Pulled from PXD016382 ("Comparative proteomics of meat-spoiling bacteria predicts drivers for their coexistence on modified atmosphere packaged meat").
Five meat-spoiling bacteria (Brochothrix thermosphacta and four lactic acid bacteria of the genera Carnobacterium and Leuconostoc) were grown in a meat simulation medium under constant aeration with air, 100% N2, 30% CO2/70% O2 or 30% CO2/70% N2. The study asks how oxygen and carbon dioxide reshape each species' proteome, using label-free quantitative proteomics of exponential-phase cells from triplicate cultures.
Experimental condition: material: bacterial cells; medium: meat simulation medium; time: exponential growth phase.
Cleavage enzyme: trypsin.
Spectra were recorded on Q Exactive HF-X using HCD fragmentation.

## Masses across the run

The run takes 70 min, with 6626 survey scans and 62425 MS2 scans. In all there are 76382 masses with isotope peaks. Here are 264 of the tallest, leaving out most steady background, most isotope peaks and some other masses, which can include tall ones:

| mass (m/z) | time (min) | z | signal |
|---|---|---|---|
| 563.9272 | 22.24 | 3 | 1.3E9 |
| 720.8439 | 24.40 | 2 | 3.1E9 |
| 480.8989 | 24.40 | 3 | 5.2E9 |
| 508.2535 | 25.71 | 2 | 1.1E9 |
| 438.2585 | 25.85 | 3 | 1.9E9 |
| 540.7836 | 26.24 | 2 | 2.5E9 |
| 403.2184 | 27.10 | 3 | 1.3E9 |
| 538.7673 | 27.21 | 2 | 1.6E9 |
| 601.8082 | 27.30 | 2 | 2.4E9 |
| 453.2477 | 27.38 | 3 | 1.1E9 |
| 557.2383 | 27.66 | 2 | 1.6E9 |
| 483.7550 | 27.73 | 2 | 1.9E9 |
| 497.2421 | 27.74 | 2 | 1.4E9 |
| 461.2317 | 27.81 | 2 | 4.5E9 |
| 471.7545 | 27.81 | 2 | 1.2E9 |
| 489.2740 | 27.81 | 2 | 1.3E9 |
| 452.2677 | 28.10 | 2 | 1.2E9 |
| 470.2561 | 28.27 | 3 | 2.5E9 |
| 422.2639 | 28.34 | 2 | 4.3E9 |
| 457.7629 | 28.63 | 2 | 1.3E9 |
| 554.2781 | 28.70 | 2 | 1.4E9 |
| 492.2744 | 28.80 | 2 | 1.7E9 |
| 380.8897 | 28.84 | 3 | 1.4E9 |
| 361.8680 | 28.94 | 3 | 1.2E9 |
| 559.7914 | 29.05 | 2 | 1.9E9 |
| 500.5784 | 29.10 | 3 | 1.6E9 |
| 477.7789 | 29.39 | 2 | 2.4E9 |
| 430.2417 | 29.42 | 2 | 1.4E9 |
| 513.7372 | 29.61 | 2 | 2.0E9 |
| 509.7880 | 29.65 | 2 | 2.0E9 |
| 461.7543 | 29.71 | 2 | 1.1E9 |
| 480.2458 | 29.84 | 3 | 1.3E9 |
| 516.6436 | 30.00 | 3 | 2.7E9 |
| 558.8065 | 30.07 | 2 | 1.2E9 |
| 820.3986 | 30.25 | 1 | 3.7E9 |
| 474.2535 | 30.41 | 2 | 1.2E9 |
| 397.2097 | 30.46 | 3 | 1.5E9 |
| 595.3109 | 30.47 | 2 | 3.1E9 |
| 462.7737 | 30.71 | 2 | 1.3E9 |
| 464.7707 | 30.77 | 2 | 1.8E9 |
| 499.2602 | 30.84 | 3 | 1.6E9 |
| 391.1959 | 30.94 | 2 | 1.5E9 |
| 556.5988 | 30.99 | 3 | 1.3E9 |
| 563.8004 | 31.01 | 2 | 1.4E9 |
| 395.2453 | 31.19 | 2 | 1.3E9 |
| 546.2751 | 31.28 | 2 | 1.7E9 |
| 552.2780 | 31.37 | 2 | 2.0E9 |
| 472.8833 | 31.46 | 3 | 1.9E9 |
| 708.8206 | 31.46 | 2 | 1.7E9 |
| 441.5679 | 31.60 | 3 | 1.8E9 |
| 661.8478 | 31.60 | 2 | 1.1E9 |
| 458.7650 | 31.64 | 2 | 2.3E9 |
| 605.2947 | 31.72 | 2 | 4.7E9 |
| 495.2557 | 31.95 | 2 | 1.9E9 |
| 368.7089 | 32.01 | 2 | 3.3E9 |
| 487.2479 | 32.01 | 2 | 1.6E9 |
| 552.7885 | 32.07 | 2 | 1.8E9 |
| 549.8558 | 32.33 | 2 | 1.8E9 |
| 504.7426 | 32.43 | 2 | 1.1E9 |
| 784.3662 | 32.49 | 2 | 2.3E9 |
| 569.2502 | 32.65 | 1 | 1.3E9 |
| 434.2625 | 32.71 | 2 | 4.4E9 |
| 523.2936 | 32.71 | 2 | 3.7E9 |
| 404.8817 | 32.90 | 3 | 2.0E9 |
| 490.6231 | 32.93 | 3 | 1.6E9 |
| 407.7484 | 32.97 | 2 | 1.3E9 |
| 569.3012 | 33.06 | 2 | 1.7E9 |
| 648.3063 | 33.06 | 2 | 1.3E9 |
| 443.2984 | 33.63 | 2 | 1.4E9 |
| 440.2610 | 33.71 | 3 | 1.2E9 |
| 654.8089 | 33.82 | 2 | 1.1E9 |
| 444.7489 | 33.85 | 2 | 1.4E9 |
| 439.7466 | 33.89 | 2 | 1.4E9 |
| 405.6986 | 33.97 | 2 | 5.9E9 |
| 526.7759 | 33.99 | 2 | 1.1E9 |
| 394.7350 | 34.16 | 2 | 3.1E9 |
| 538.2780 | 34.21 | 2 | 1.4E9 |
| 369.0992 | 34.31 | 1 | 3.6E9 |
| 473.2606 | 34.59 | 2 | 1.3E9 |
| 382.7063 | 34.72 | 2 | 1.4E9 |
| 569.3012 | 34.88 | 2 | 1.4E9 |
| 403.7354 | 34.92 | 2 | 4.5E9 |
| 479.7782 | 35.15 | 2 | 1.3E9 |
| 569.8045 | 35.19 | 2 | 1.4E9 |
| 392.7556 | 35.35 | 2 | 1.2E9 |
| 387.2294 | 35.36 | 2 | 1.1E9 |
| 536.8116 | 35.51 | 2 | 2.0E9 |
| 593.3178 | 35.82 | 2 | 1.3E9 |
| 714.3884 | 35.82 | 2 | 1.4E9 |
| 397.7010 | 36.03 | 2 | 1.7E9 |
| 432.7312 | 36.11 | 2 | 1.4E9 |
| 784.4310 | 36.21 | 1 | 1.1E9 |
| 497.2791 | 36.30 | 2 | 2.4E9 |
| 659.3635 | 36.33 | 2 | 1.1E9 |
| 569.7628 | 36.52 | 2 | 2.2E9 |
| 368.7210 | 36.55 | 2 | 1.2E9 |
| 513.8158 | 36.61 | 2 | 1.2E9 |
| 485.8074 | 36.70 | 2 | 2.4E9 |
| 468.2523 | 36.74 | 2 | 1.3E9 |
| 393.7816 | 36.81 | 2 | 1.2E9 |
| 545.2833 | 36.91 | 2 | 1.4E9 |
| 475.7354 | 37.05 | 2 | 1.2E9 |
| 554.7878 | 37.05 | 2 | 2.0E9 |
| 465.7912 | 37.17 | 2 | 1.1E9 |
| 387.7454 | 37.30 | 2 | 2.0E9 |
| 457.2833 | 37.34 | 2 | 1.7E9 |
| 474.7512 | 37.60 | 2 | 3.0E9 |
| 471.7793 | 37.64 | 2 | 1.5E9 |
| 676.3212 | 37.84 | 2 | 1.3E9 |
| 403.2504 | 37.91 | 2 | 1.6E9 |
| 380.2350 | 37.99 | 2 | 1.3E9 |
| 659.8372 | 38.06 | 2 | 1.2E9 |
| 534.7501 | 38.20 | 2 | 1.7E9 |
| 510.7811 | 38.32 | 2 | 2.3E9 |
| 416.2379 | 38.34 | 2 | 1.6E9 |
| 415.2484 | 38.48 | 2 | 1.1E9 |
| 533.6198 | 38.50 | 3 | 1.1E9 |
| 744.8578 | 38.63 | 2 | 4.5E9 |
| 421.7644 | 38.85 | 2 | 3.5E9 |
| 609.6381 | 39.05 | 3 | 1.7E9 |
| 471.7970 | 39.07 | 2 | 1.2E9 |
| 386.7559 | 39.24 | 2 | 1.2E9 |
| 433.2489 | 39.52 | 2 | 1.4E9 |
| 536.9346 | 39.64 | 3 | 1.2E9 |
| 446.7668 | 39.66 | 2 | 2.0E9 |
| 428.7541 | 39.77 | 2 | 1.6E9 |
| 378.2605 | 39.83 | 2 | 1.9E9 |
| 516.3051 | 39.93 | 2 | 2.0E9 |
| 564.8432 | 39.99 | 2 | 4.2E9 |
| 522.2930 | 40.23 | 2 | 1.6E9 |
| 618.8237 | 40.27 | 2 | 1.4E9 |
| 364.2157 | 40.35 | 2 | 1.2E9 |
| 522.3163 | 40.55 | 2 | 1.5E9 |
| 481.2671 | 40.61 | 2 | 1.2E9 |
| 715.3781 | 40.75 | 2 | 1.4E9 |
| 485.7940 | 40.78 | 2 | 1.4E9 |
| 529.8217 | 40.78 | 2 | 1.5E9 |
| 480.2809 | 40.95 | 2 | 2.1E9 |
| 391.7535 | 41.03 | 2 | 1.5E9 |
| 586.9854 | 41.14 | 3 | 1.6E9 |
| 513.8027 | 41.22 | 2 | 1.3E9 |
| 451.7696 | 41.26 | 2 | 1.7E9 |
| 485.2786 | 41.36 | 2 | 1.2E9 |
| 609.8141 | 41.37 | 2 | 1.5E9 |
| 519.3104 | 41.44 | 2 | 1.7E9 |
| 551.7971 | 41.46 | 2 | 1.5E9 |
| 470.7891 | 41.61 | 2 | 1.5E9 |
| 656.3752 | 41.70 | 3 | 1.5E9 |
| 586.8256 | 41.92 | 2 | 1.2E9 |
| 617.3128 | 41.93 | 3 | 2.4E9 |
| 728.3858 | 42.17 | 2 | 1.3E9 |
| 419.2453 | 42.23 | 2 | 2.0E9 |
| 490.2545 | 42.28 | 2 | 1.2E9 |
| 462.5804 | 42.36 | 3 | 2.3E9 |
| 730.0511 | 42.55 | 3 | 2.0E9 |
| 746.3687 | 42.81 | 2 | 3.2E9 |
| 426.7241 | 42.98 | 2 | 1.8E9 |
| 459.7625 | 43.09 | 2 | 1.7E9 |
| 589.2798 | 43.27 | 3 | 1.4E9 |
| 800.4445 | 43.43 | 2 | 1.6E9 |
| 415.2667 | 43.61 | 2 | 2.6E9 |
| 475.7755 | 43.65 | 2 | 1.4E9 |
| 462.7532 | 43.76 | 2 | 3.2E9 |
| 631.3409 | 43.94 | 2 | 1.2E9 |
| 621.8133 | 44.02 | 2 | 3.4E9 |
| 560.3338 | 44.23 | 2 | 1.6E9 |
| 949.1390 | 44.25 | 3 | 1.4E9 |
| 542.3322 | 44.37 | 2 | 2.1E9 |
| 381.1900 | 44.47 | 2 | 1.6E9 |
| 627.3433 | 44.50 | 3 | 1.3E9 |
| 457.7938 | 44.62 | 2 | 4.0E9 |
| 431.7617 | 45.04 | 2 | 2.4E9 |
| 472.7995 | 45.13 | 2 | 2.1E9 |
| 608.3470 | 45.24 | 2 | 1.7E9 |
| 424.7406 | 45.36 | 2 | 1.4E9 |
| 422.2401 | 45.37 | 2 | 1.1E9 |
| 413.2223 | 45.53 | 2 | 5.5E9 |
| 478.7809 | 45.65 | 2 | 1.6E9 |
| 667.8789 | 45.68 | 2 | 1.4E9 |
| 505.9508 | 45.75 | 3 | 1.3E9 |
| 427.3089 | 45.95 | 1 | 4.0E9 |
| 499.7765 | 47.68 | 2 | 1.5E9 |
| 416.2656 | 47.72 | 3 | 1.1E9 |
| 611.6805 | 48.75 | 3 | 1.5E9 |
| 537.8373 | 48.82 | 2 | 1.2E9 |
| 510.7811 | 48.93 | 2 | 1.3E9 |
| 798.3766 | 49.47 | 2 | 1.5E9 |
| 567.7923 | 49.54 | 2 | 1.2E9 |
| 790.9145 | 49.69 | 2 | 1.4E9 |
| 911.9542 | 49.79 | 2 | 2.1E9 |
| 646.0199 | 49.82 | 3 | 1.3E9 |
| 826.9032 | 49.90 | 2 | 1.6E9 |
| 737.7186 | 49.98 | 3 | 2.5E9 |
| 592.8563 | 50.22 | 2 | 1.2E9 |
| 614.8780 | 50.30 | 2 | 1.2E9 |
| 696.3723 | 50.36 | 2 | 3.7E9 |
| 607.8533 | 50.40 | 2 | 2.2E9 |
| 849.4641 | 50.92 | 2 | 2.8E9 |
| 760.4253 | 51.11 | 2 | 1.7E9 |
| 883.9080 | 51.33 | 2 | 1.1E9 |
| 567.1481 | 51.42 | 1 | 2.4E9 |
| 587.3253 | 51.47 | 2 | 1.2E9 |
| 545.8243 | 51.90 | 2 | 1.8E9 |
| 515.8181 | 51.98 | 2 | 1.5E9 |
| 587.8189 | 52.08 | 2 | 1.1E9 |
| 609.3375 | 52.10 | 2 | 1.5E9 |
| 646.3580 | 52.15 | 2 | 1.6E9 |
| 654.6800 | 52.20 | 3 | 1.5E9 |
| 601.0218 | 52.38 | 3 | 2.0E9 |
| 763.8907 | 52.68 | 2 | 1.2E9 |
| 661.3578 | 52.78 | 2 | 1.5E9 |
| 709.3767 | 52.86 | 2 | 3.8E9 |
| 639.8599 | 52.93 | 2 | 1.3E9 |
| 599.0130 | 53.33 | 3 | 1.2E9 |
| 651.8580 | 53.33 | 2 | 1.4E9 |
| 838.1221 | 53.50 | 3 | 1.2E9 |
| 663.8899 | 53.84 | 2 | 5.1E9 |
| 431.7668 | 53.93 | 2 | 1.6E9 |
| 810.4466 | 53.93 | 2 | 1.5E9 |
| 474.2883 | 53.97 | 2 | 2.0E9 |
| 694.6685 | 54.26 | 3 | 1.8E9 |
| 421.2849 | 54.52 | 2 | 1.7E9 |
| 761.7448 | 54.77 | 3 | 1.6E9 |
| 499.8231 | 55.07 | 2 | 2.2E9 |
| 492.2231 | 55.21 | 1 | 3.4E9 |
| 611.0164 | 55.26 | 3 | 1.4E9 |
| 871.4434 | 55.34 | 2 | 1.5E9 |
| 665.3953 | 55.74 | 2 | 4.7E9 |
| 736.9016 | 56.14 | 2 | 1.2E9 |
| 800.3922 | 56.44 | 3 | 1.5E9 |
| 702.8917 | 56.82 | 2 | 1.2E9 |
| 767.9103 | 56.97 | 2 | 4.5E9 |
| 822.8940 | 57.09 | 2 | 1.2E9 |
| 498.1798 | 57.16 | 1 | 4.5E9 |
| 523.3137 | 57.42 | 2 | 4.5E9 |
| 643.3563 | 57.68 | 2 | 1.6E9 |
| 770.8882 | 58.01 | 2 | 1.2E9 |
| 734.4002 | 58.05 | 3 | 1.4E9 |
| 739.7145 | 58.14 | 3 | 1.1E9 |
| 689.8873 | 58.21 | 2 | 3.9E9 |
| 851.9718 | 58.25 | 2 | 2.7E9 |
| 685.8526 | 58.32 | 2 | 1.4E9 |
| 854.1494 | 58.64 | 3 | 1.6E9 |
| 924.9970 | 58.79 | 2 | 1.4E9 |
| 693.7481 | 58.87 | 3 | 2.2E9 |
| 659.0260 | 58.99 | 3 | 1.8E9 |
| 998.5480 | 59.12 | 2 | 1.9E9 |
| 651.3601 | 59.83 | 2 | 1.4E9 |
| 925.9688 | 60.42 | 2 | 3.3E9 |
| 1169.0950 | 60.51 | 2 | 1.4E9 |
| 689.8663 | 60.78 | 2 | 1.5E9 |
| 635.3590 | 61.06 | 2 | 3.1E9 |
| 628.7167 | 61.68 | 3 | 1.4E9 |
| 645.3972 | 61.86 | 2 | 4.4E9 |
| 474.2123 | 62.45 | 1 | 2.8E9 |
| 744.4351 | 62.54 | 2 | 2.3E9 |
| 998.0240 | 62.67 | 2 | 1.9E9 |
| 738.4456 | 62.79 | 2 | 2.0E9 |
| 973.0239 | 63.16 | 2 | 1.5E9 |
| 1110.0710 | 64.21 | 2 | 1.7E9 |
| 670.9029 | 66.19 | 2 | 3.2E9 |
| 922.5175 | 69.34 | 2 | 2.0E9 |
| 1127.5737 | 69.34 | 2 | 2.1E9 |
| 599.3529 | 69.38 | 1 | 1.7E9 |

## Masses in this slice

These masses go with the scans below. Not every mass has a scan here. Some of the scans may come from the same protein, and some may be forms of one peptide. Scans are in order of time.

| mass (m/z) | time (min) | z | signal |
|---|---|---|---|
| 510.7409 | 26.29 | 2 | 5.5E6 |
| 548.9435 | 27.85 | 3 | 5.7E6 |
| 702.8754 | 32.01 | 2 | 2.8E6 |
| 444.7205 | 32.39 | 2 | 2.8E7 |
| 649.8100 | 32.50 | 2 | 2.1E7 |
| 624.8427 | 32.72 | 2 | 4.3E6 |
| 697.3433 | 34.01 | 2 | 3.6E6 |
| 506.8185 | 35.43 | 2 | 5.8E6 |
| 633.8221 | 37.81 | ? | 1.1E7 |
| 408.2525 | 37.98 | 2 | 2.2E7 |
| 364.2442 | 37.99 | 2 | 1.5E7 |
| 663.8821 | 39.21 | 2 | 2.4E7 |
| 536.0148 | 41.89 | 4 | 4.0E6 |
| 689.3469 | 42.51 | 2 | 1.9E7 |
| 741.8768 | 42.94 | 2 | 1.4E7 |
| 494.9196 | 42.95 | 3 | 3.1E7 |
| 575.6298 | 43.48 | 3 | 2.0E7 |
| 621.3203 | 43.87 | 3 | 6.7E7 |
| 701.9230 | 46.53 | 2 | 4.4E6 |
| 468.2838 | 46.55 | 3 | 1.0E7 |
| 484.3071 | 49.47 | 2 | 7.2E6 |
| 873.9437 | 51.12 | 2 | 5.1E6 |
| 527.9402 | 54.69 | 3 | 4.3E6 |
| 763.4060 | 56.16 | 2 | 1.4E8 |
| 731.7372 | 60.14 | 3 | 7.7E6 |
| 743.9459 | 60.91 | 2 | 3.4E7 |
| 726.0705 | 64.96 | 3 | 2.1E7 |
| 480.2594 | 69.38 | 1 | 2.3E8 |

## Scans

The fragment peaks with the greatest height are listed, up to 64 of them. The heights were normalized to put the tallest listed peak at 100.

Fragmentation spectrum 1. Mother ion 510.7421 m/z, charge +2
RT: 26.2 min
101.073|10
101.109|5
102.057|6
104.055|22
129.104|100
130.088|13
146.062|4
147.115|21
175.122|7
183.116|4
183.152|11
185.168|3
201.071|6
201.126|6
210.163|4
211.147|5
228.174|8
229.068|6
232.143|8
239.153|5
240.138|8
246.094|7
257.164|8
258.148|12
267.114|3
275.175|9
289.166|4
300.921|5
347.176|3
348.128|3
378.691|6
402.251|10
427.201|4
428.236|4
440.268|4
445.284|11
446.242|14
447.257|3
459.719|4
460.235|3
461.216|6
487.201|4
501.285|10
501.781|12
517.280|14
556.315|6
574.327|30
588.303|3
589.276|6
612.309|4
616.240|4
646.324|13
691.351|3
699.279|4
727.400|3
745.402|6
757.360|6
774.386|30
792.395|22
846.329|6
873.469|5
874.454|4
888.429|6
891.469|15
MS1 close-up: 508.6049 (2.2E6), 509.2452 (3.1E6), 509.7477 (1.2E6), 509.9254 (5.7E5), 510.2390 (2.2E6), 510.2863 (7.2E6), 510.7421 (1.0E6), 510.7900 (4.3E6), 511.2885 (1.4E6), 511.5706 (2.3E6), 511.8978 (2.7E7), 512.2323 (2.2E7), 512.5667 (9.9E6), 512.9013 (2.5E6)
Matched peaks: y1 +R at 175.122 | y2 +N at 289.166 | y3 +L at 402.251 | y4 +D at 517.280 | y5 +E at 646.324 | y6 +Q at 774.386 | y7 +N at 888.429 | b2 +MN at 246.094 | y6-NH3 at 757.360 | y6-H2O^2+ at 378.691 | b2-NH3 at 229.068 | imm. Q at 101.073 | imm. E at 102.057 | imm. M at 104.055
Matches:
#1 MNQEDLNR picked at isotope +1 99%
From: Phosphate propanoyltransferase (eutD, A0AAW9JYQ1)

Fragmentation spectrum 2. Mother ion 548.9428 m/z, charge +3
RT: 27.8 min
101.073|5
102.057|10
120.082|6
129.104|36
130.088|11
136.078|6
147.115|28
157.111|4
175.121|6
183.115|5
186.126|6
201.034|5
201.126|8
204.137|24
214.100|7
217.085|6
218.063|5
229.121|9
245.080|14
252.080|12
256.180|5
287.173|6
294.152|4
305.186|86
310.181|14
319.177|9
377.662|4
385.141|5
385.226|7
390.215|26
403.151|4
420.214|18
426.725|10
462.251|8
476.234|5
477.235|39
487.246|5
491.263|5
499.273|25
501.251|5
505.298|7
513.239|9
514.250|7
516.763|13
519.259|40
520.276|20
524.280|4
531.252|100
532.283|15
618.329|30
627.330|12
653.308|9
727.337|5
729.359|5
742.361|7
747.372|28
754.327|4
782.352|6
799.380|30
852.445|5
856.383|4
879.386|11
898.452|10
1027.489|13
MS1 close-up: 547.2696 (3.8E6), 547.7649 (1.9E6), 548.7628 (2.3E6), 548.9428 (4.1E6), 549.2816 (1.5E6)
Matched peaks: y1 +R at 175.121 | y3 +SG at 319.177 | y4 +A at 390.215 | y5 +E at 519.259 | y6 +V at 618.329 | y7 +E at 747.372 | b2 +RV at 256.180 | b3 +E at 385.226 | b4 +N at 499.273 | b5 +Q at 627.330 | b6 +N(deam) at 742.361 | b7 +G at 799.380 | b8 +V at 898.452 | b9 +E at 1027.489 | b9^2+ at 514.250 | y1-H2O at 157.111 | y5-H2O at 501.251 | y7-H2O at 729.359 | b2-NH3^2+ at 120.082 | b7-NH3 at 782.352 | b14-NH3^2+ at 727.337 | imm. Q at 101.073 | imm. E at 102.057
Matches:
#1 RVENQN(deam)GVEVEASGR 99%
From: Phosphate propanoyltransferase (eutD, A0AAW9JYQ1)

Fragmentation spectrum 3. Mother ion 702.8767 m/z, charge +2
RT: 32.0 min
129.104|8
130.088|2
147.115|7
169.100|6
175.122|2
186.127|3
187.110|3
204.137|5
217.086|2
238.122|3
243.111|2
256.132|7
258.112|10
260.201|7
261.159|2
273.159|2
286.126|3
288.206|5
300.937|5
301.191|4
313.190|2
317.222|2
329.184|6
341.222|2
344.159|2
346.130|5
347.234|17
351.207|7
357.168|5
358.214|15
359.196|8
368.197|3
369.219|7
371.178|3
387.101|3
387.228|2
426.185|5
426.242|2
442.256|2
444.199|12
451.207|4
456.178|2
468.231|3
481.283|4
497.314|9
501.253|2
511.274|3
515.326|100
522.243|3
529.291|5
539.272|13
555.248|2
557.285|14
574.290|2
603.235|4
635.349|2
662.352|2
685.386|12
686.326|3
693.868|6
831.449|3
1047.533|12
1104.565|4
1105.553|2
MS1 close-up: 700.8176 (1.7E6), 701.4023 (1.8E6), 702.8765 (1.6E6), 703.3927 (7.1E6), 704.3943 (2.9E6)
Matched peaks: y1 +K at 147.115 | y2 +G at 204.137 | y3 +P at 301.191 | y4 +G at 358.214 | y6 +TD at 574.290 | b8 at 831.449 | b10 +TD at 1047.533 | b11 +G at 1104.565 | y1-H2O at 129.104 | y1-NH3 at 130.088 | y2-H2O at 186.127 | y2-NH3 at 187.110 | precursor-H2O^2+ at 693.868
Matches:
#1 RAQTGFAVTDGPGK 90%
From: Putative 3-methyladenine DNA glycosylase (RAK27_05060, A0AAW9JWZ4)

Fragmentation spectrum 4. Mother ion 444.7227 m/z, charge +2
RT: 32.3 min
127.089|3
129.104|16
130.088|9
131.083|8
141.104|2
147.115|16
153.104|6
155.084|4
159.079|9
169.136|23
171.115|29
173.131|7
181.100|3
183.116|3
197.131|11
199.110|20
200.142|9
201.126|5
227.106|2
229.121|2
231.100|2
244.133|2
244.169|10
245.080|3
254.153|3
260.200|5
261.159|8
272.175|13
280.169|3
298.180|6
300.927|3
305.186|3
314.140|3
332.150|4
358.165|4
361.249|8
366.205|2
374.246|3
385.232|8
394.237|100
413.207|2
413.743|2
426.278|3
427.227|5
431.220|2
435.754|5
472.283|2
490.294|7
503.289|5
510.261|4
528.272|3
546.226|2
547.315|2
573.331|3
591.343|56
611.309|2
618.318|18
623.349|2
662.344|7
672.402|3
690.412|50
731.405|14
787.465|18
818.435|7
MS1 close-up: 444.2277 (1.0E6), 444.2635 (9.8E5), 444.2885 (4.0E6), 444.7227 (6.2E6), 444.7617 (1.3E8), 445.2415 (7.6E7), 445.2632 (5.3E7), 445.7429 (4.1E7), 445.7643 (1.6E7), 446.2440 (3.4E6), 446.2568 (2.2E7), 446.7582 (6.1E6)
Matched peaks: no assignments
Matches: no peptide assigned

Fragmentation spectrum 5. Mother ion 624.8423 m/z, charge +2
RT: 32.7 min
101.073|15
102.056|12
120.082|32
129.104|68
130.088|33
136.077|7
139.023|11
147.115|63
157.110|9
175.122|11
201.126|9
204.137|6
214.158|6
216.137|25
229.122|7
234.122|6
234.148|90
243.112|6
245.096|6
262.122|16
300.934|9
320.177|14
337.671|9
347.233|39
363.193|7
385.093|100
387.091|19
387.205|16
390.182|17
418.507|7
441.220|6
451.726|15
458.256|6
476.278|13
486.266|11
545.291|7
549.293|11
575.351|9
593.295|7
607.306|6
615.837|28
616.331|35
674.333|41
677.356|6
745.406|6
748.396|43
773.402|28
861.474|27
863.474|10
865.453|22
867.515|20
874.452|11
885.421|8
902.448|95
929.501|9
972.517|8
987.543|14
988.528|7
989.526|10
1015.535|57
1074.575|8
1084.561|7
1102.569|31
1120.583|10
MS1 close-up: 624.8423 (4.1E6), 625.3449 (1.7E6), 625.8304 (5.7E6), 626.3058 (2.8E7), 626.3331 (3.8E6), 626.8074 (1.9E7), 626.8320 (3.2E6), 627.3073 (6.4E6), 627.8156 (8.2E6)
Matched peaks: y1 +K at 147.115 | y2 +S at 234.148 | y3 +L at 347.233 | y4 +E at 476.278 | y5 +V at 575.351 | y8 +PQE at 929.501 | b2 +RY at 320.177 | b4 +PQ at 545.291 | b5 +E at 674.333 | b5^2+ at 337.671 | b6 +V at 773.402 | b6^2+ at 387.205 | b7 +E at 902.448 | b7^2+ at 451.726 | b8 +L at 1015.535 | b9 +S at 1102.569 | y1-H2O at 129.104 | y1-NH3 at 130.088 | y2-H2O at 216.137 | b7-NH3 at 885.421 | b9-H2O at 1084.561 | a6 at 745.406 | a7 at 874.452 | a8 at 987.543 | a9 at 1074.575 | precursor-H2O^2+ at 615.837 | precursor-NH3^2+ at 616.331 | int. LS at 201.126 | int. EV at 229.122 | imm. Q at 101.073 | imm. E at 102.056 | imm. Y at 136.077
Matches:
#1 RYPQEVELSK 99%
From: Putative 3-methyladenine DNA glycosylase (RAK27_05060, A0AAW9JWZ4)
Apparently also in the isolation window: FNQIAQSSEVK, 2+, precursor 625.83. Ions: b2 at 262.122 | b3 at 390.182 | y5 at 549.293 | y6 at 677.356 | y7 at 748.396 | y8 at 861.474

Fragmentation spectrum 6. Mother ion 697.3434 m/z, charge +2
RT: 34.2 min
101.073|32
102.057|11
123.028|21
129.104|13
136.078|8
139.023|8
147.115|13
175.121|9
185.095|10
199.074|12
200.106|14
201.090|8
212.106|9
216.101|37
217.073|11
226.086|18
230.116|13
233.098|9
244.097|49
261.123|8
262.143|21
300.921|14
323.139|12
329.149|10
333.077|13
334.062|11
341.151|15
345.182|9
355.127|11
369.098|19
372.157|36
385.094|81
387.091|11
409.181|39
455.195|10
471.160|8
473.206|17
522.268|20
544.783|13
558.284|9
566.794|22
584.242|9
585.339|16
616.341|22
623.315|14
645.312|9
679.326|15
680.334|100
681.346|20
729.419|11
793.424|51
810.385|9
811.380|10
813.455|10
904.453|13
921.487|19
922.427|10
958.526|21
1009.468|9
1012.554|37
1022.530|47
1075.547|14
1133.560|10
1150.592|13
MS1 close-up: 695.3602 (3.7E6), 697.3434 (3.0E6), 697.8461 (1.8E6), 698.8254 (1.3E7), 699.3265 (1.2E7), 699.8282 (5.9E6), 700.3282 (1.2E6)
Matched peaks: y1 +K at 147.115 | y2 +D at 262.143 | y3 +M(ox) at 409.181 | y4 +I at 522.268 | y5 +T at 623.315 | y6 +G at 680.334 | y7 +L at 793.424 | y8 +Q at 921.487 | y9 +T at 1022.530 | y10 +Q at 1150.592 | b2 +NE at 244.097 | b3 +Q at 372.157 | b4 +T at 473.206 | y1-H2O at 129.104 | y3-CH4SO at 345.182 | y6-CH4SO at 616.341 | y7-CH4SO at 729.419 | y8-NH3 at 904.453 | y10-NH3 at 1133.560 | y10-H2O^2+ at 566.794 | b2-H2O at 226.086 | b3-NH3 at 355.127 | b4-H2O at 455.195 | b5-NH3 at 584.242 | a2 at 216.101 | int. QT-H2O at 212.106 | int. QT at 230.116 | imm. Q at 101.073 | imm. E at 102.057
Matches:
#1 NEQTQLGTIM(ox)DK 99%
From: MarR family transcriptional regulator (RAK27_07735, A0AAW9JPI0)

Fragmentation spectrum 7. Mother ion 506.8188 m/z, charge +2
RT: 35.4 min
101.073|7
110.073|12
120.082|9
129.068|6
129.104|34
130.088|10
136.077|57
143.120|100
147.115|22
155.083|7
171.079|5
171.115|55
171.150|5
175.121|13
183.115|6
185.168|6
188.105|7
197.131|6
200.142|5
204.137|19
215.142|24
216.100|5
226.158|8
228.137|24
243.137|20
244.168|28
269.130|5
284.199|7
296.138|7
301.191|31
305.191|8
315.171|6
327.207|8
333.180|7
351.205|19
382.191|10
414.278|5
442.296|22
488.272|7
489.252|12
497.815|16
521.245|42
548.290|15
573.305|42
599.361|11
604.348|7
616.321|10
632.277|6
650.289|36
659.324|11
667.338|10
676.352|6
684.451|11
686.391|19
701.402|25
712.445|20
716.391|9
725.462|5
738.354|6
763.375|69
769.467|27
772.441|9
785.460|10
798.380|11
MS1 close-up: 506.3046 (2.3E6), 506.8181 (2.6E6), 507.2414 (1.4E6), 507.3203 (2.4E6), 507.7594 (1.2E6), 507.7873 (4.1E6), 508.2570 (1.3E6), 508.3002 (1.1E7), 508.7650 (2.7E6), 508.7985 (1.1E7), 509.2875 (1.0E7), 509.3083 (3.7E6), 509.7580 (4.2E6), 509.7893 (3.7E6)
Matched peaks: y1 +K at 147.115 | y2 +P at 244.168 | y3 +G at 301.191 | y4 +I at 414.278 | y8^2+ at 442.296 | b5 at 599.361 | b6 +I at 712.445 | b7 +G at 769.467 | y1-H2O at 129.104 | y1-NH3 at 130.088 | y2-H2O at 226.158 | b2-NH3 at 269.130 | a6 at 684.451 | precursor-H2O^2+ at 497.815
Matches:
#1 ERVTLIGPK 99%
From: Phosphate propanoyltransferase (eutD, A0AAW9JYQ1)
Apparently also in the isolation window: GAVVLPNGTGK, 2+, precursor 506.80. Ions: b2 at 129.068 | y2 at 204.137 | b3 at 228.137 | b4 at 327.207 | y6 at 573.305 | y7 at 686.391 | y8 at 785.460

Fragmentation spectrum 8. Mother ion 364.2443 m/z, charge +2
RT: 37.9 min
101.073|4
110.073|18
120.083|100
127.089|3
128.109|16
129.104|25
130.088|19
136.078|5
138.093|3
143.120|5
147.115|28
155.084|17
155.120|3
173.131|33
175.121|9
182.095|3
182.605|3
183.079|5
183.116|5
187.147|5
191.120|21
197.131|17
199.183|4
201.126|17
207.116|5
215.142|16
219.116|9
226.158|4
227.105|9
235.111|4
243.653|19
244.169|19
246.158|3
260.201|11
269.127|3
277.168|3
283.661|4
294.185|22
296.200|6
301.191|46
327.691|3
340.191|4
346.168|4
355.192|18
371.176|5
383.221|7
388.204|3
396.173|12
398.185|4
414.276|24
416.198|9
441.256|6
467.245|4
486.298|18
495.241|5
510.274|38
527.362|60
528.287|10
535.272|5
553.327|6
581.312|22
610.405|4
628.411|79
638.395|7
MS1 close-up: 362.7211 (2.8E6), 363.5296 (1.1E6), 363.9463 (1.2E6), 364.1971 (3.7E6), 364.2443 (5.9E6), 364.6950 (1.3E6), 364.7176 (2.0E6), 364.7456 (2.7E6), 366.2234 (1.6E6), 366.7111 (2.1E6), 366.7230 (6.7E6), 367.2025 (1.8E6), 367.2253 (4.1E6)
Against scan 7, this peptide measures about 285.15 Da lighter. Shared peaks include scan 7's y1, y2, y3 and y4.
Matched peaks: y1 +K at 147.115 | y2 +P at 244.169 | y3 +G at 301.191 | y4 +I at 414.276 | y5 +L at 527.362 | y6 +T at 628.411 | b2 +VT at 201.126 | y1-H2O at 129.104 | y1-NH3 at 130.088 | y2-H2O at 226.158 | y6-H2O at 610.405 | b2-H2O at 183.116 | b3-H2O at 296.200 | a2 at 173.131
Matches:
#1 VTLIGPK 99%
From: Phosphate propanoyltransferase (eutD, A0AAW9JYQ1)

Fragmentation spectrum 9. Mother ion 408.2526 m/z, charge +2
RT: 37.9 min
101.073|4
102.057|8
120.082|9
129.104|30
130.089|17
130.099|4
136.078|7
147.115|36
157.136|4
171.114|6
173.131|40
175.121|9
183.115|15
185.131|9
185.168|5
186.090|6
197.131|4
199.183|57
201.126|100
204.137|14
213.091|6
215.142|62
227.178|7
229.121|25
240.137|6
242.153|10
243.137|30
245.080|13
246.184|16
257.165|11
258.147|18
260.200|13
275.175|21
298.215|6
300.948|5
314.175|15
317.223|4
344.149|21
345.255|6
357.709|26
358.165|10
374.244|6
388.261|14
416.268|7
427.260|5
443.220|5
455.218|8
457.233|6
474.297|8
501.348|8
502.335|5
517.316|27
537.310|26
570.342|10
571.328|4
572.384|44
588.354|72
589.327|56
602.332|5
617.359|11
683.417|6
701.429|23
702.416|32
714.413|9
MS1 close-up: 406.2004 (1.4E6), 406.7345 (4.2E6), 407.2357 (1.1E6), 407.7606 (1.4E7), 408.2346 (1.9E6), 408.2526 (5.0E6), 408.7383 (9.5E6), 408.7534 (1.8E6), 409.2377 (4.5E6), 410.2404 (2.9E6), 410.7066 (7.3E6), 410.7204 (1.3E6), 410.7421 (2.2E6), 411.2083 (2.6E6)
Matched peaks: y1 +K at 147.115 | y2 +V at 246.184 | y3 +V at 345.255 | y4 +E at 474.297 | y5 +D at 589.327 | y6 +I at 702.416 | b2 +LI at 227.178 | y1-H2O at 129.104 | y1-NH3 at 130.089 | a2 at 199.183 | int. DEV at 344.149 | int. IDE at 358.165 | int. DEVV at 443.220 | int. IDEV at 457.233 | imm. E at 102.057
Matches:
#1 LIDEVVK 95%
From: Phosphate propanoyltransferase (eutD, A0AAW9JYQ1)

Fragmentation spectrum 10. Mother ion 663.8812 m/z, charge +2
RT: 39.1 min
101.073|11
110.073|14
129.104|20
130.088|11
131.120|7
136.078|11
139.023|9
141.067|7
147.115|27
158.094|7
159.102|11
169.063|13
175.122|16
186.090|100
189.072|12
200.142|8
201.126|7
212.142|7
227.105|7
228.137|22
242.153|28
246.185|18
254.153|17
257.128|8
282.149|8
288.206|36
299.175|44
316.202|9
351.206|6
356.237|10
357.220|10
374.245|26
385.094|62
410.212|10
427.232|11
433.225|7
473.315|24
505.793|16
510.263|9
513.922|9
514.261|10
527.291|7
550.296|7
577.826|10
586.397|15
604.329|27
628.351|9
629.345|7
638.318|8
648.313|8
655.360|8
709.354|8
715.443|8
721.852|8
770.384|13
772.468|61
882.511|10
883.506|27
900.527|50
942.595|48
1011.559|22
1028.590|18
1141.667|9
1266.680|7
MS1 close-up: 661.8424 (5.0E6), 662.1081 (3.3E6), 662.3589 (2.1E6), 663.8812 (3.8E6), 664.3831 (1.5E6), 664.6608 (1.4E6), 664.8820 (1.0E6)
Matched peaks: y1 +K at 147.115 | y2 +V at 246.185 | y3 +Q at 374.245 | y4 +V at 473.315 | y5 +I at 586.397 | y6 +E at 715.443 | y7 +G at 772.468 | y8 +Q at 900.527 | y9 +Q at 1028.590 | y10 +L at 1141.667 | b2 +AN at 186.090 | b3 +L at 299.175 | b4 +Q at 427.232 | y1-H2O at 129.104 | y1-NH3 at 130.088 | y3-H2O at 356.237 | y3-NH3 at 357.220 | y8-H2O at 882.511 | y8-NH3 at 883.506 | y9-NH3 at 1011.559 | y9-H2O^2+ at 505.793 | b2-NH3 at 169.063 | b3-NH3 at 282.149 | b4-NH3 at 410.212 | a2 at 158.094 | int. NL-CO at 200.142 | int. NL at 228.137 | int. LQ at 242.153 | int. QQ at 257.128 | imm. Q at 101.073
Matches:
#1 ANLQQGEIVQVK 99%
From: Phosphate propanoyltransferase (eutD, A0AAW9JYQ1)

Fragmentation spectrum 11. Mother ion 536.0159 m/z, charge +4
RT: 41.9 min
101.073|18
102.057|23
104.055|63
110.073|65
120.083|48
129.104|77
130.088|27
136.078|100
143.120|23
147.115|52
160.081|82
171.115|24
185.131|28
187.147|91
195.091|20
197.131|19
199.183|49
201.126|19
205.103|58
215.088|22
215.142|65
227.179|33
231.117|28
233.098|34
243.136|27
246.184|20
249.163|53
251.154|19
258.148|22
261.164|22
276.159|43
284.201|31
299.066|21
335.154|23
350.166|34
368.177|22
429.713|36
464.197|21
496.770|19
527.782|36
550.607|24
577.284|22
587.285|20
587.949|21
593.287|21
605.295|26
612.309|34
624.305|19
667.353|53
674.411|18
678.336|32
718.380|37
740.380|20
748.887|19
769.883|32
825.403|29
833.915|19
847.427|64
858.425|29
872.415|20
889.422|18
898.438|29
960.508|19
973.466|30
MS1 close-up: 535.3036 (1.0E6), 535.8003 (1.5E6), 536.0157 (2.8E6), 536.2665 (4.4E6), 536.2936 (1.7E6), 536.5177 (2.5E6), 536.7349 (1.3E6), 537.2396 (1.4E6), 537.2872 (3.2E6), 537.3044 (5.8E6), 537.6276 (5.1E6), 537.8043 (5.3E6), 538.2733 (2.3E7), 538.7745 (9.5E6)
Matched peaks: y2 +C(cam)R at 335.154 | y3 +E at 464.197 | y4 +I at 577.284 | y5 +T at 678.336 | y7 +GH at 872.415 | y8 +T at 973.466 | y10^2+ +HL at 612.309 | y13^2+ +SDI at 769.883 | y14^2+ +Q at 833.915 | y15^2+ +E at 898.438 | b2 +MT at 233.098 | y14-NH3^2+ at 825.403 | y15-H2O^2+ at 889.422 | b2-H2O at 215.088 | a2 at 205.103 | imm. Q at 101.073 | imm. E at 102.057 | imm. M at 104.055 | imm. H at 110.073
Matches:
#1 MTLEQSDIHLTGHTIEC(cam)R 99%
From: Biotin carboxylase (RAK27_06110, A0AAW9JXJ6)

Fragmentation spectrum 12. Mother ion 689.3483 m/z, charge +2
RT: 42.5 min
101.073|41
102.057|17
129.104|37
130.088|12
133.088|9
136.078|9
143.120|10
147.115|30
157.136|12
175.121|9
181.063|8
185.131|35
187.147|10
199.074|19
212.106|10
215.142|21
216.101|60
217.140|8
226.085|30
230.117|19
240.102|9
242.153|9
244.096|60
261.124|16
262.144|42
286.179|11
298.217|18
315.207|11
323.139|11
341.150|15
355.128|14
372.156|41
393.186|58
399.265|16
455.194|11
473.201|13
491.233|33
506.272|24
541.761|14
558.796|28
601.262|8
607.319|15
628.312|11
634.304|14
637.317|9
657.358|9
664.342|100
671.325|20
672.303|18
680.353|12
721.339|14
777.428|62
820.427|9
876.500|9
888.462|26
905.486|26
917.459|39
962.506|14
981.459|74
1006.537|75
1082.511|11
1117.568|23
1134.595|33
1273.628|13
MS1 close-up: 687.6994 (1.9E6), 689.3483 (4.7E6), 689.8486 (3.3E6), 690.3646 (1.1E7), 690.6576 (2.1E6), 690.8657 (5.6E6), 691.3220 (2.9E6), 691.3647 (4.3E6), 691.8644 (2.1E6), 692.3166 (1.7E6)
Against scan 6, the neutral mass is about 15.99 Da lighter. Recurring here: scan 6's b2, b3, b4, y1 and y2. Shifted by that mass: scan 6's y3 to 393.186, y4 to 506.272, y5 to 607.319, y6 to 664.342, y7 to 777.428.
Matched peaks: y1 +K at 147.115 | y2 +D at 262.144 | y3 +M at 393.186 | y4 +I at 506.272 | y5 +T at 607.319 | y6 +G at 664.342 | y7 +L at 777.428 | y8 +Q at 905.486 | y9 +T at 1006.537 | y10 +Q at 1134.595 | b2 +NE at 244.096 | b3 +Q at 372.156 | b4 +T at 473.201 | b5 +Q at 601.262 | y1-H2O at 129.104 | y1-NH3 at 130.088 | y8-NH3 at 888.462 | y10-NH3 at 1117.568 | y10-H2O^2+ at 558.796 | b2-H2O at 226.085 | b3-NH3 at 355.128 | b4-H2O at 455.194 | a2 at 216.101 | int. TI-CO at 187.147 | int. QT-H2O at 212.106 | int. TI at 215.142 | int. QT at 230.117 | int. QL at 242.153 | imm. Q at 101.073 | imm. E at 102.057
Matches:
#1 NEQTQLGTIMDK 99%
From: MarR family transcriptional regulator (RAK27_07735, A0AAW9JPI0)

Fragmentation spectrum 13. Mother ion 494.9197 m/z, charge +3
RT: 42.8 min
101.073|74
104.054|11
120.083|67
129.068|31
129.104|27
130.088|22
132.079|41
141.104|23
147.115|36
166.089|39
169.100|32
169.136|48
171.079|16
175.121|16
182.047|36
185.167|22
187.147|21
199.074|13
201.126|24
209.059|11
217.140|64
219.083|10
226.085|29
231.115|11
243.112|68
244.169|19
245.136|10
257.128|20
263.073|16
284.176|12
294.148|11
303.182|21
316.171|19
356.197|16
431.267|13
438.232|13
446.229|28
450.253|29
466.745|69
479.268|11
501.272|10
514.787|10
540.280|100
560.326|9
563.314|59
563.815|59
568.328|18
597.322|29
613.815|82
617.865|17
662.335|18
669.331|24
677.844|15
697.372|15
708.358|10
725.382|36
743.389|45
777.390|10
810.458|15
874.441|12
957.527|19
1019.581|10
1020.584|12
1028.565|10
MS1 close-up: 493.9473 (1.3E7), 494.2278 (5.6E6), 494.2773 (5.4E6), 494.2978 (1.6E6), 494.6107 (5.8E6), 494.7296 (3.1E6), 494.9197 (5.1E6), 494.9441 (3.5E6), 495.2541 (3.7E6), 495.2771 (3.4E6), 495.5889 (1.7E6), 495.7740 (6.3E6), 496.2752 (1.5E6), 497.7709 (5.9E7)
Matched peaks: y1 +R at 175.121 | y6 at 662.335 | y8^2+ +GR at 438.232 | y9^2+ +G at 466.745 | y10^2+ +F at 540.280 | y11^2+ +F at 613.815 | y12^2+ +Q at 677.844 | b2 +GA at 129.068 | b3 +Q at 257.128 | y12-NH3^2+ at 669.331 | a2 at 101.073 | imm. F at 120.083
Matches:
#1 GAQFFGGRPEFGGR 99%
From: MarR family transcriptional regulator (RAK27_07735, A0AAW9JPI0)
Apparently also in the isolation window: NQIPAFIEHGVQK, 3+, precursor 494.28. Ions: y1 at 147.115 | b2 at 243.112 | b3 at 356.197 | y4 at 431.267 | y5 at 568.328 | y6 at 697.372 | y7 at 810.458 | y8 at 957.527 | y9 at 1028.565

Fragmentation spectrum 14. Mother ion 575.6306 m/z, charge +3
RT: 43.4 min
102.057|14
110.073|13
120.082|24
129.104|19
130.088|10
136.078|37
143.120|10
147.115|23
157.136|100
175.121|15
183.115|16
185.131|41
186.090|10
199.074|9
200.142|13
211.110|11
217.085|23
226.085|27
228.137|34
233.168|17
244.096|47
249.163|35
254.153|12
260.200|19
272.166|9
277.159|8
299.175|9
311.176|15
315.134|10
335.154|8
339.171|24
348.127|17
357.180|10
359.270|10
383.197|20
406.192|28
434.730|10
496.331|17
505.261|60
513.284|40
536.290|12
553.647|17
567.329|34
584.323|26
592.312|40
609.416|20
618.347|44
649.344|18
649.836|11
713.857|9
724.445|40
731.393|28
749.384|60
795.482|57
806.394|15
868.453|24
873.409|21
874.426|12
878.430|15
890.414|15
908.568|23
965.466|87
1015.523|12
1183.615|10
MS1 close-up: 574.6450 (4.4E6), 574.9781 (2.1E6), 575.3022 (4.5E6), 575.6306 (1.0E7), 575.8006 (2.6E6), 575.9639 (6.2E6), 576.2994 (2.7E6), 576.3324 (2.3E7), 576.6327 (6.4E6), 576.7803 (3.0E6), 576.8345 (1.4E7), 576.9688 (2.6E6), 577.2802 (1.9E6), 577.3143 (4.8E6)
Matched peaks: y1 +R at 175.121 | y5 at 513.284 | y6 +A at 584.323 | y7 +F at 731.393 | y8 +H at 868.453 | y8^2+ at 434.730 | y9 +F at 1015.523 | y11 +PA at 1183.615 | y11^2+ at 592.312 | y13^2+ +EN at 713.857 | y15^2+ +NA at 806.394 | b2 +IN at 228.137 | b3 +A at 299.175 | b2-NH3 at 211.110 | a2 at 200.142 | int. NAE at 315.134 | int. PSPG at 339.171 | imm. E at 102.057 | imm. H at 110.073 | imm. F at 120.082
Matches:
#1 INAENPAFHFAPSPGR 99%
From: Biotin carboxylase (RAK27_06110, A0AAW9JXJ6)
Apparently also in the isolation window: ENLADIHVLK, 2+, precursor 576.33. Ions: y1 at 147.115 | b2 at 244.096 | y2 at 260.200 | b3 at 357.180 | y3 at 359.270 | y4 at 496.331 | y5 at 609.416 | y6 at 724.445 | y7 at 795.482 | y8 at 908.568

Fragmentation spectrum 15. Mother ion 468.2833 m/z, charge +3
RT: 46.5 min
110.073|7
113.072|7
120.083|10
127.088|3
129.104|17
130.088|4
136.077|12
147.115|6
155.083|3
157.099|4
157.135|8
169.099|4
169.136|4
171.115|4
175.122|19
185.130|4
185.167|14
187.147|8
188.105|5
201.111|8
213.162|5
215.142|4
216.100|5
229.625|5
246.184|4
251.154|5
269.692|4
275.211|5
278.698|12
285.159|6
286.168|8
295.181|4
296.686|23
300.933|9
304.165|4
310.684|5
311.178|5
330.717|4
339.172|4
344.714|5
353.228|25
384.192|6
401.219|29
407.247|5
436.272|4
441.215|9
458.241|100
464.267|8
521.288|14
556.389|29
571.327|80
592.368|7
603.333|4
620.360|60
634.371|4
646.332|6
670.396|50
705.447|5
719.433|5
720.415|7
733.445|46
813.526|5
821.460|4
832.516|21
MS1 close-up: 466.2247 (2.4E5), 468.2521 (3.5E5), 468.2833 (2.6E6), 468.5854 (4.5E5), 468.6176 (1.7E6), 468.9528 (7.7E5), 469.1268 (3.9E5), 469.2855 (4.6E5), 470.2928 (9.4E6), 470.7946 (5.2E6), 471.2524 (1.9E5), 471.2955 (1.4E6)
Matched peaks: y1 +R at 175.122 | y2 +E at 304.165 | y3 +P at 401.219 | y3^2+ at 201.111 | y4 +G at 458.241 | y4^2+ at 229.625 | y5 +L at 571.327 | y5^2+ at 286.168 | y6 +V at 670.396 | b2 +GV at 157.099 | b4 +LH at 407.247 | b5 +N at 521.288 | b6 +V at 620.360 | b6^2+ at 310.684 | b7 +I at 733.445 | b8 +V at 832.516 | y3-NH3 at 384.192 | y4-NH3 at 441.215 | b6-NH3 at 603.333 | a2 at 129.104 | a6 at 592.368 | a7 at 705.447 | int. GP-CO at 127.088 | int. GP at 155.083 | int. LG at 171.115 | int. VL-CO at 185.167 | int. VL at 213.162 | int. LH at 251.154 | int. VLHN at 464.267 | imm. H at 110.073
Matches:
#1 GVLHNVIVLGPER 99%
From: Phosphate propanoyltransferase (eutD, A0AAW9JYQ1)

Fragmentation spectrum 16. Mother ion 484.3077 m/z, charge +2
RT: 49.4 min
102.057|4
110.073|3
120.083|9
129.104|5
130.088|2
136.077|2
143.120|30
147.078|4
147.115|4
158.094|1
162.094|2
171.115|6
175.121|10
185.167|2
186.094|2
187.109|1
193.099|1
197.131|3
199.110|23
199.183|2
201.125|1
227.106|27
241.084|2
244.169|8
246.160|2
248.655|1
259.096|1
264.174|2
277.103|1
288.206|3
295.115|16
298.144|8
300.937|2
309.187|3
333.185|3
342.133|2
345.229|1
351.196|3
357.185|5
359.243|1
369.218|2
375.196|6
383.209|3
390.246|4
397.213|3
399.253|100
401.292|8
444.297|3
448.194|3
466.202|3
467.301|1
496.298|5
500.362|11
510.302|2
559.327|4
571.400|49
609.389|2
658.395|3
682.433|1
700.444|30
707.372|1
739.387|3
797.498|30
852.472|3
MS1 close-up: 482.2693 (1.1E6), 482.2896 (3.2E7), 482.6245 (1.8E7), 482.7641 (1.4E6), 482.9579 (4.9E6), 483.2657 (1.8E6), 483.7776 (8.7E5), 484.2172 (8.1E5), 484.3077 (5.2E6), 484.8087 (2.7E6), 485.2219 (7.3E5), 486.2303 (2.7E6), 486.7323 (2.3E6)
Matched peaks: y1 +R at 175.121 | y2 +I at 288.206 | y3 +L at 401.292 | y4 +V at 500.362 | y5 +A at 571.400 | y6 +E at 700.444 | y7 +P at 797.498 | y7^2+ at 399.253 | b2 +GI at 171.115 | b4 +PE at 397.213 | y1-NH3 at 158.094 | y6-H2O at 682.433 | y7-H2O^2+ at 390.246 | a2 at 143.120 | a4 at 369.218 | int. PE-CO at 199.110 | int. PE at 227.106 | int. PEA at 298.144 | int. PEAVL at 510.302 | imm. E at 102.057
Matches:
#1 GIPEAVLIR 99%
From: Putative 3-methyladenine DNA glycosylase (RAK27_05060, A0AAW9JWZ4)

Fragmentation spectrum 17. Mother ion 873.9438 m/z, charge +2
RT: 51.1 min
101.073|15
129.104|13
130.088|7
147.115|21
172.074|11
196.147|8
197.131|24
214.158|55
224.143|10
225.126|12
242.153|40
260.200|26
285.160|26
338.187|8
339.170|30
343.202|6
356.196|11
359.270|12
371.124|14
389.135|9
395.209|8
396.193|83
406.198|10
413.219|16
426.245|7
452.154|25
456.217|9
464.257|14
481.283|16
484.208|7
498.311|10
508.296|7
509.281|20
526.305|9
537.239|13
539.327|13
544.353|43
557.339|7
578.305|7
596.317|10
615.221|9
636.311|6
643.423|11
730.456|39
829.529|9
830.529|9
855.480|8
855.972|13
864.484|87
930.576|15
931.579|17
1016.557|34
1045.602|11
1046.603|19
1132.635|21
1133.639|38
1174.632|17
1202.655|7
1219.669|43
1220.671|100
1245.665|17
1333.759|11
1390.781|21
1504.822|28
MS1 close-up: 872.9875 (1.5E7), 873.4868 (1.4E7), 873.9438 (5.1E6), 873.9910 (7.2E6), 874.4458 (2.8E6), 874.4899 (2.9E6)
Matched peaks: y1 +K at 147.115 | y4 +N(deam)GS at 406.198 | y5 +M at 537.239 | y6 +V at 636.311 | y10 at 1016.557 | y12 +GT at 1174.632 | y13 +A at 1245.665 | b4 at 389.135 | y1-H2O at 129.104 | y1-NH3 at 130.088 | b4-H2O at 371.124 | b5-H2O at 484.208
Matches:
#1 ESGDIAGTPGILVMN(deam)GSK 85%
From: Phosphate propanoyltransferase (eutD, A0AAW9JYQ1)

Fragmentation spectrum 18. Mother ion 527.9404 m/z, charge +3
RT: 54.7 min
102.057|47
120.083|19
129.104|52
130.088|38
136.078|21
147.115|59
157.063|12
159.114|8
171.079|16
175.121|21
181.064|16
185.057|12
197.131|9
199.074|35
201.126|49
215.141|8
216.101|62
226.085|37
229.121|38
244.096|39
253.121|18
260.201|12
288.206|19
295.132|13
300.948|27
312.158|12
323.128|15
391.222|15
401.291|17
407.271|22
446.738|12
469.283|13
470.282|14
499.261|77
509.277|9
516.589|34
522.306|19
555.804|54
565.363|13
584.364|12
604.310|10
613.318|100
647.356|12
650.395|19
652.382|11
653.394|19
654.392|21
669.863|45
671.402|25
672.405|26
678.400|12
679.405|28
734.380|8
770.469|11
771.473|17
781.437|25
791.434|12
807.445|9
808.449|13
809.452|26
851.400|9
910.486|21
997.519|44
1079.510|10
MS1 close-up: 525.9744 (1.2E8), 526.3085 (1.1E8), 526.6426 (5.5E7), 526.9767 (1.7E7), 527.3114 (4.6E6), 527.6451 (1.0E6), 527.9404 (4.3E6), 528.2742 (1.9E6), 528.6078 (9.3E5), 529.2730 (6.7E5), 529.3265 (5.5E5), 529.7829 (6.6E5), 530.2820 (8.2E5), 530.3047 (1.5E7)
Matched peaks: y1 +K at 147.115 | y2 +I at 260.201 | y3 +F at 407.271 | y5 +KD at 650.395 | y6 +M at 781.437 | y6^2+ at 391.222 | y7 +E at 910.486 | y8 +S at 997.519 | y8^2+ at 499.261 | y9^2+ +L at 555.804 | y10^2+ +D at 613.318 | y11^2+ +L at 669.863 | y12^2+ +E at 734.380 | b2 +NE at 244.096 | y1-H2O at 129.104 | y1-NH3 at 130.088 | y7-H2O^2+ at 446.738 | y10-H2O^2+ at 604.310 | b2-H2O at 226.085 | a2 at 216.101 | int. LS at 201.126 | int. LD at 229.121 | imm. E at 102.057 | imm. F at 120.083
Matches:
#1 NELDLSEMKDFIK 99%
From: Uncharacterized protein (RAK27_13205, A0AAW9K167)

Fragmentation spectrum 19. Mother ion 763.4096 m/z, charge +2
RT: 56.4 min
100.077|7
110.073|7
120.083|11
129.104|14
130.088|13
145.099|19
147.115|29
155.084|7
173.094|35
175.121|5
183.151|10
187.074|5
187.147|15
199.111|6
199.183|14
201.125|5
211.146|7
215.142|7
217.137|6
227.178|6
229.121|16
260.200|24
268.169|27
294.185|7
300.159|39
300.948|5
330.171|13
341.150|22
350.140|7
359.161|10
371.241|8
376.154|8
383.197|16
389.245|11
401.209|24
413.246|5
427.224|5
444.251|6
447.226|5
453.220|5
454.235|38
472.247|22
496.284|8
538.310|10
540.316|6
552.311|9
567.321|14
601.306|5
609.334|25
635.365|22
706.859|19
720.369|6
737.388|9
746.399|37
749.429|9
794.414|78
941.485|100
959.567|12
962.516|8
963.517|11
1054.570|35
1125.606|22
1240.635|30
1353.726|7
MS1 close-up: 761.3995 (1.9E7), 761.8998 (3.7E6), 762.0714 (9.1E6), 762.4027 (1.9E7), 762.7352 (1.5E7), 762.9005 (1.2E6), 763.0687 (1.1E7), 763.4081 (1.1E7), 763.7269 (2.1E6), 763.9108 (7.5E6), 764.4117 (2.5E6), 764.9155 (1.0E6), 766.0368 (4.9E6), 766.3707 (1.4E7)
Matched peaks: y1 +K at 147.115 | y2 +L at 260.200 | y3 +E at 389.245 | y4 +Y at 552.311 | y5 +G at 609.334 | y6 +Q at 737.388 | y7 +G at 794.414 | y8 +F at 941.485 | y9 +L at 1054.570 | y10 +A at 1125.606 | y11 +D at 1240.635 | y12 +I at 1353.726 | b2 +AT at 173.094 | b4 +ID at 401.209 | b5 +A at 472.247 | y1-H2O at 129.104 | y1-NH3 at 130.088 | y6-NH3 at 720.369 | b2-H2O at 155.084 | b3-H2O at 268.169 | b4-H2O at 383.197 | b5-H2O at 454.235 | b6-H2O at 567.321 | a2 at 145.099 | a5 at 444.251 | int. DA at 187.074 | int. TI-CO at 187.147 | int. ID-CO at 201.125 | int. TI at 215.142 | int. ID at 229.121 | int. IDA at 300.159 | int. TID at 330.171 | int. GYE at 350.140 | int. IDAL at 413.246 | int. DALF at 447.226 | imm. F at 120.083
Matches:
#1 ATIDALFGQGYELK 99%
From: Phosphate propanoyltransferase (eutD, A0AAW9JYQ1)

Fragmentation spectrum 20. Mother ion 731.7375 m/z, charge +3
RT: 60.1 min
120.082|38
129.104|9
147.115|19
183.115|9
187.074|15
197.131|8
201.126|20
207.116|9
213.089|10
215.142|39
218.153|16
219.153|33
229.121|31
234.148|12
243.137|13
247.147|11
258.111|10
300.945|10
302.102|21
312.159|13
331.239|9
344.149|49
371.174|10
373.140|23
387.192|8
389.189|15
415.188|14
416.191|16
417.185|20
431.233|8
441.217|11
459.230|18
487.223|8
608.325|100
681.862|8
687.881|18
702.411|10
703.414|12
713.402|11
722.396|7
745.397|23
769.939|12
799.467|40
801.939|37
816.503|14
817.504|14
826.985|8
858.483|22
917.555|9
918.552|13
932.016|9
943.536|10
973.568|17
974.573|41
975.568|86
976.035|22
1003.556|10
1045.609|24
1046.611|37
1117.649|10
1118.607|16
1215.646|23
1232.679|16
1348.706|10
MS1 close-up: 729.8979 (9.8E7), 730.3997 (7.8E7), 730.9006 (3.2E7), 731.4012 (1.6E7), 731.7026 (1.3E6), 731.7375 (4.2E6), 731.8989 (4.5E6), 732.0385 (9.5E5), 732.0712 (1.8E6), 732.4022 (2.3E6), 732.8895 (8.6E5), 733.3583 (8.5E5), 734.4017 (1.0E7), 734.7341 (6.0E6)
Matched peaks: y1 +K at 147.115 | y2 +S at 234.148 | y9 at 974.573 | y12^2+ +M(ox)RP at 687.881 | y13^2+ +D at 745.397 | y14^2+ +L at 801.939 | y15^2+ +L at 858.483 | y16^2+ +F at 932.016 | b2 +EL at 243.137 | b6 at 703.414 | y1-H2O at 129.104 | y13-CH4SO^2+ at 713.402 | y14-CH4SO^2+ at 769.939 | b3-H2O at 312.159 | b4-H2O at 459.230 | a2 at 215.142 | int. SLGE at 387.192 | imm. F at 120.082 | y9 isotope at 975.568
Matches:
#1 ELSFLLDM(ox)RPQSLGELLSK picked at isotope +1 90%
From: MarR family transcriptional regulator (RAK27_07735, A0AAW9JPI0)

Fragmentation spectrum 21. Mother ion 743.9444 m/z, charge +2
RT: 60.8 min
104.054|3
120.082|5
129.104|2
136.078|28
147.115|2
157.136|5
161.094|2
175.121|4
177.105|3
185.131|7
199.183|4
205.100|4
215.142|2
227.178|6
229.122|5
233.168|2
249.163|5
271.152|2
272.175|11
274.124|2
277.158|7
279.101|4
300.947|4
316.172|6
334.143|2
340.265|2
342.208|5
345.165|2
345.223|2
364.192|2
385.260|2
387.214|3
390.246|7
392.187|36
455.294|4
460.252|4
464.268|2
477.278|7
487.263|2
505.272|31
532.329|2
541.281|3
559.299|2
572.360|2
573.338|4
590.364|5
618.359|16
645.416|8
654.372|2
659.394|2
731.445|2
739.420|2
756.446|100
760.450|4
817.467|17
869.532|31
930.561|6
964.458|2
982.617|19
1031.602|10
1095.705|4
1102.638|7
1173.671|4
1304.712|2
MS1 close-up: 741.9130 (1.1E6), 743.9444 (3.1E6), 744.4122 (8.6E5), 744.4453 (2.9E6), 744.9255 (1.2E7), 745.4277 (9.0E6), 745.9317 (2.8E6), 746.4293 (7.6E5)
Matched peaks: y1 +R at 175.121 | y6 at 572.360 | y7 +S at 659.394 | y8 +P at 756.446 | y9 +L at 869.532 | y10 +L at 982.617 | y11 +L at 1095.705 | b2 +ID at 229.122 | b3 +Y at 392.187 | b4 +L at 505.272 | b5 +L at 618.359 | b6 +L at 731.445 | y8-NH3 at 739.420 | b4-H2O at 487.263 | a3 at 364.192 | a4 at 477.278 | a5 at 590.364 | int. LL-CO at 199.183 | int. LL at 227.178 | int. YL-CO at 249.163 | int. YL at 277.158 | int. DY at 279.101 | int. LLL at 340.265 | int. YLL at 390.246 | imm. Y at 136.078
Matches:
#1 IDYLLLPSGGLGLR 99%
From: Biotin carboxylase (RAK27_06110, A0AAW9JXJ6)

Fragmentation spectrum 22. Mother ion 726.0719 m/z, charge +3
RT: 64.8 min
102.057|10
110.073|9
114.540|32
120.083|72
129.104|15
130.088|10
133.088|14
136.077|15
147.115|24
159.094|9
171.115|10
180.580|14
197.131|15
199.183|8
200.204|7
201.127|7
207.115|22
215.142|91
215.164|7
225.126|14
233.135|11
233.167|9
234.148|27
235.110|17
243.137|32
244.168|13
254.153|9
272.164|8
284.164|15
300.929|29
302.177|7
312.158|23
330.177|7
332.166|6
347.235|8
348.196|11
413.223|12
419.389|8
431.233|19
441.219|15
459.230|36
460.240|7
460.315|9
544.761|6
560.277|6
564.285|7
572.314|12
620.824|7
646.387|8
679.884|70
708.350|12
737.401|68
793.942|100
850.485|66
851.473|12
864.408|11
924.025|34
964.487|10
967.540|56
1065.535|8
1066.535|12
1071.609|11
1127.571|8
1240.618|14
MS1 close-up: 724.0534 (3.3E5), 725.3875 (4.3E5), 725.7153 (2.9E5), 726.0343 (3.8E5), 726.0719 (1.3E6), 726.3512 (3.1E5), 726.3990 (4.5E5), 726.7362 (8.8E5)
Matched peaks: y1 +K at 147.115 | y2 +S at 234.148 | y3 +L at 347.235 | y4 +L at 460.315 | y6 +GE at 646.387 | y10 at 1071.609 | y12^2+ +MR at 679.884 | y13^2+ +D at 737.401 | y14^2+ +L at 793.942 | y15^2+ +L at 850.485 | y16^2+ +F at 924.025 | y17^2+ +S at 967.540 | b2 +EL at 243.137 | y1-H2O at 129.104 | y1-NH3 at 130.088 | b2-H2O at 225.126 | b3-H2O at 312.158 | b4-H2O at 459.230 | b5-H2O at 572.314 | a1 at 102.057 | a2 at 215.142 | a3 at 302.177 | int. LG at 171.115 | int. LS at 201.127 | int. SF-CO at 207.115 | int. SF at 235.110 | int. LSF at 348.196 | imm. F at 120.083
Matches:
#1 ELSFLLDMRPQSLGELLSK 99%
From: MarR family transcriptional regulator (RAK27_07735, A0AAW9JPI0)

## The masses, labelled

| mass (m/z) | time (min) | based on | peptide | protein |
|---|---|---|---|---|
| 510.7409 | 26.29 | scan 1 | MNQEDLNR picked at isotope +1 | eutD |
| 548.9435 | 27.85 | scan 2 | RVENQN(deam)GVEVEASGR | eutD |
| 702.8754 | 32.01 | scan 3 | RAQTGFAVTDGPGK | Putative 3-methyladenine DNA glycosylase (A0AAW9JWZ4) |
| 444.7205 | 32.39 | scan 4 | no label | - |
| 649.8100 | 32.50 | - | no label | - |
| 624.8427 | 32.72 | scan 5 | RYPQEVELSK | Putative 3-methyladenine DNA glycosylase (A0AAW9JWZ4) |
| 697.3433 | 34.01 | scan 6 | NEQTQLGTIM(ox)DK | MarR family transcriptional regulator (A0AAW9JPI0) |
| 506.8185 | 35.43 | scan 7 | ERVTLIGPK | eutD |
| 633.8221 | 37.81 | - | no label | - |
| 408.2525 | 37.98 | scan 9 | LIDEVVK | eutD |
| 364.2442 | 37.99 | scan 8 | VTLIGPK | eutD |
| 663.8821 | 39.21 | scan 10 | ANLQQGEIVQVK | eutD |
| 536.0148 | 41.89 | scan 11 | MTLEQSDIHLTGHTIEC(cam)R | Biotin carboxylase (A0AAW9JXJ6) |
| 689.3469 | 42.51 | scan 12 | NEQTQLGTIMDK | MarR family transcriptional regulator (A0AAW9JPI0) |
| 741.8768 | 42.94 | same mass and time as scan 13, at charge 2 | GAQFFGGRPEFGGR | MarR family transcriptional regulator (A0AAW9JPI0) |
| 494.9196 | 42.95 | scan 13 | GAQFFGGRPEFGGR | MarR family transcriptional regulator (A0AAW9JPI0) |
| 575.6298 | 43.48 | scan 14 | INAENPAFHFAPSPGR | Biotin carboxylase (A0AAW9JXJ6) |
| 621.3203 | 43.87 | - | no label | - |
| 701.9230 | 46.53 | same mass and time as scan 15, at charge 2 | GVLHNVIVLGPER | eutD |
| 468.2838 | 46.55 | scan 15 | GVLHNVIVLGPER | eutD |
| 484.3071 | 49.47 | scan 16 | GIPEAVLIR | Putative 3-methyladenine DNA glycosylase (A0AAW9JWZ4) |
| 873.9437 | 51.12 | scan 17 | ESGDIAGTPGILVMN(deam)GSK | eutD |
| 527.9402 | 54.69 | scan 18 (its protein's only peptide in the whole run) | NELDLSEMKDFIK | Uncharacterized protein (A0AAW9K167) (rests on one peptide) |
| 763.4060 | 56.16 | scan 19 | ATIDALFGQGYELK | eutD |
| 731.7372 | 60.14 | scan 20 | ELSFLLDM(ox)RPQSLGELLSK picked at isotope +1 | MarR family transcriptional regulator (A0AAW9JPI0) |
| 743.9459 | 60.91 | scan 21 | IDYLLLPSGGLGLR | Biotin carboxylase (A0AAW9JXJ6) |
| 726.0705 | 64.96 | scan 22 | ELSFLLDMRPQSLGELLSK | MarR family transcriptional regulator (A0AAW9JPI0) |
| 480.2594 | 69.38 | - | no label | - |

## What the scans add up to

- Scans 1, 2, 7, 8, 9, 10, 15, 17 and 19: 9 peptides of Phosphate propanoyltransferase (eutD, A0AAW9JYQ1). These scans cover residues 1-30, 37-50, 65-86, 109-126 and 151-162 of its 213 residues.
- Scans 3, 5 and 16: 3 peptides of Putative 3-methyladenine DNA glycosylase (RAK27_05060, A0AAW9JWZ4). These scans cover residues 90-98, 113-126 and 155-164 of its 204 residues.
- Scans 6, 12, 13, 20 and 22: 3 peptides of MarR family transcriptional regulator (RAK27_07735, A0AAW9JPI0). These scans cover residues 64-82, 132-143 and 182-195 of its 231 residues.
- Scans 11, 14 and 21: 3 peptides of Biotin carboxylase (RAK27_06110, A0AAW9JXJ6). These scans cover residues 320-367 of its 454 residues.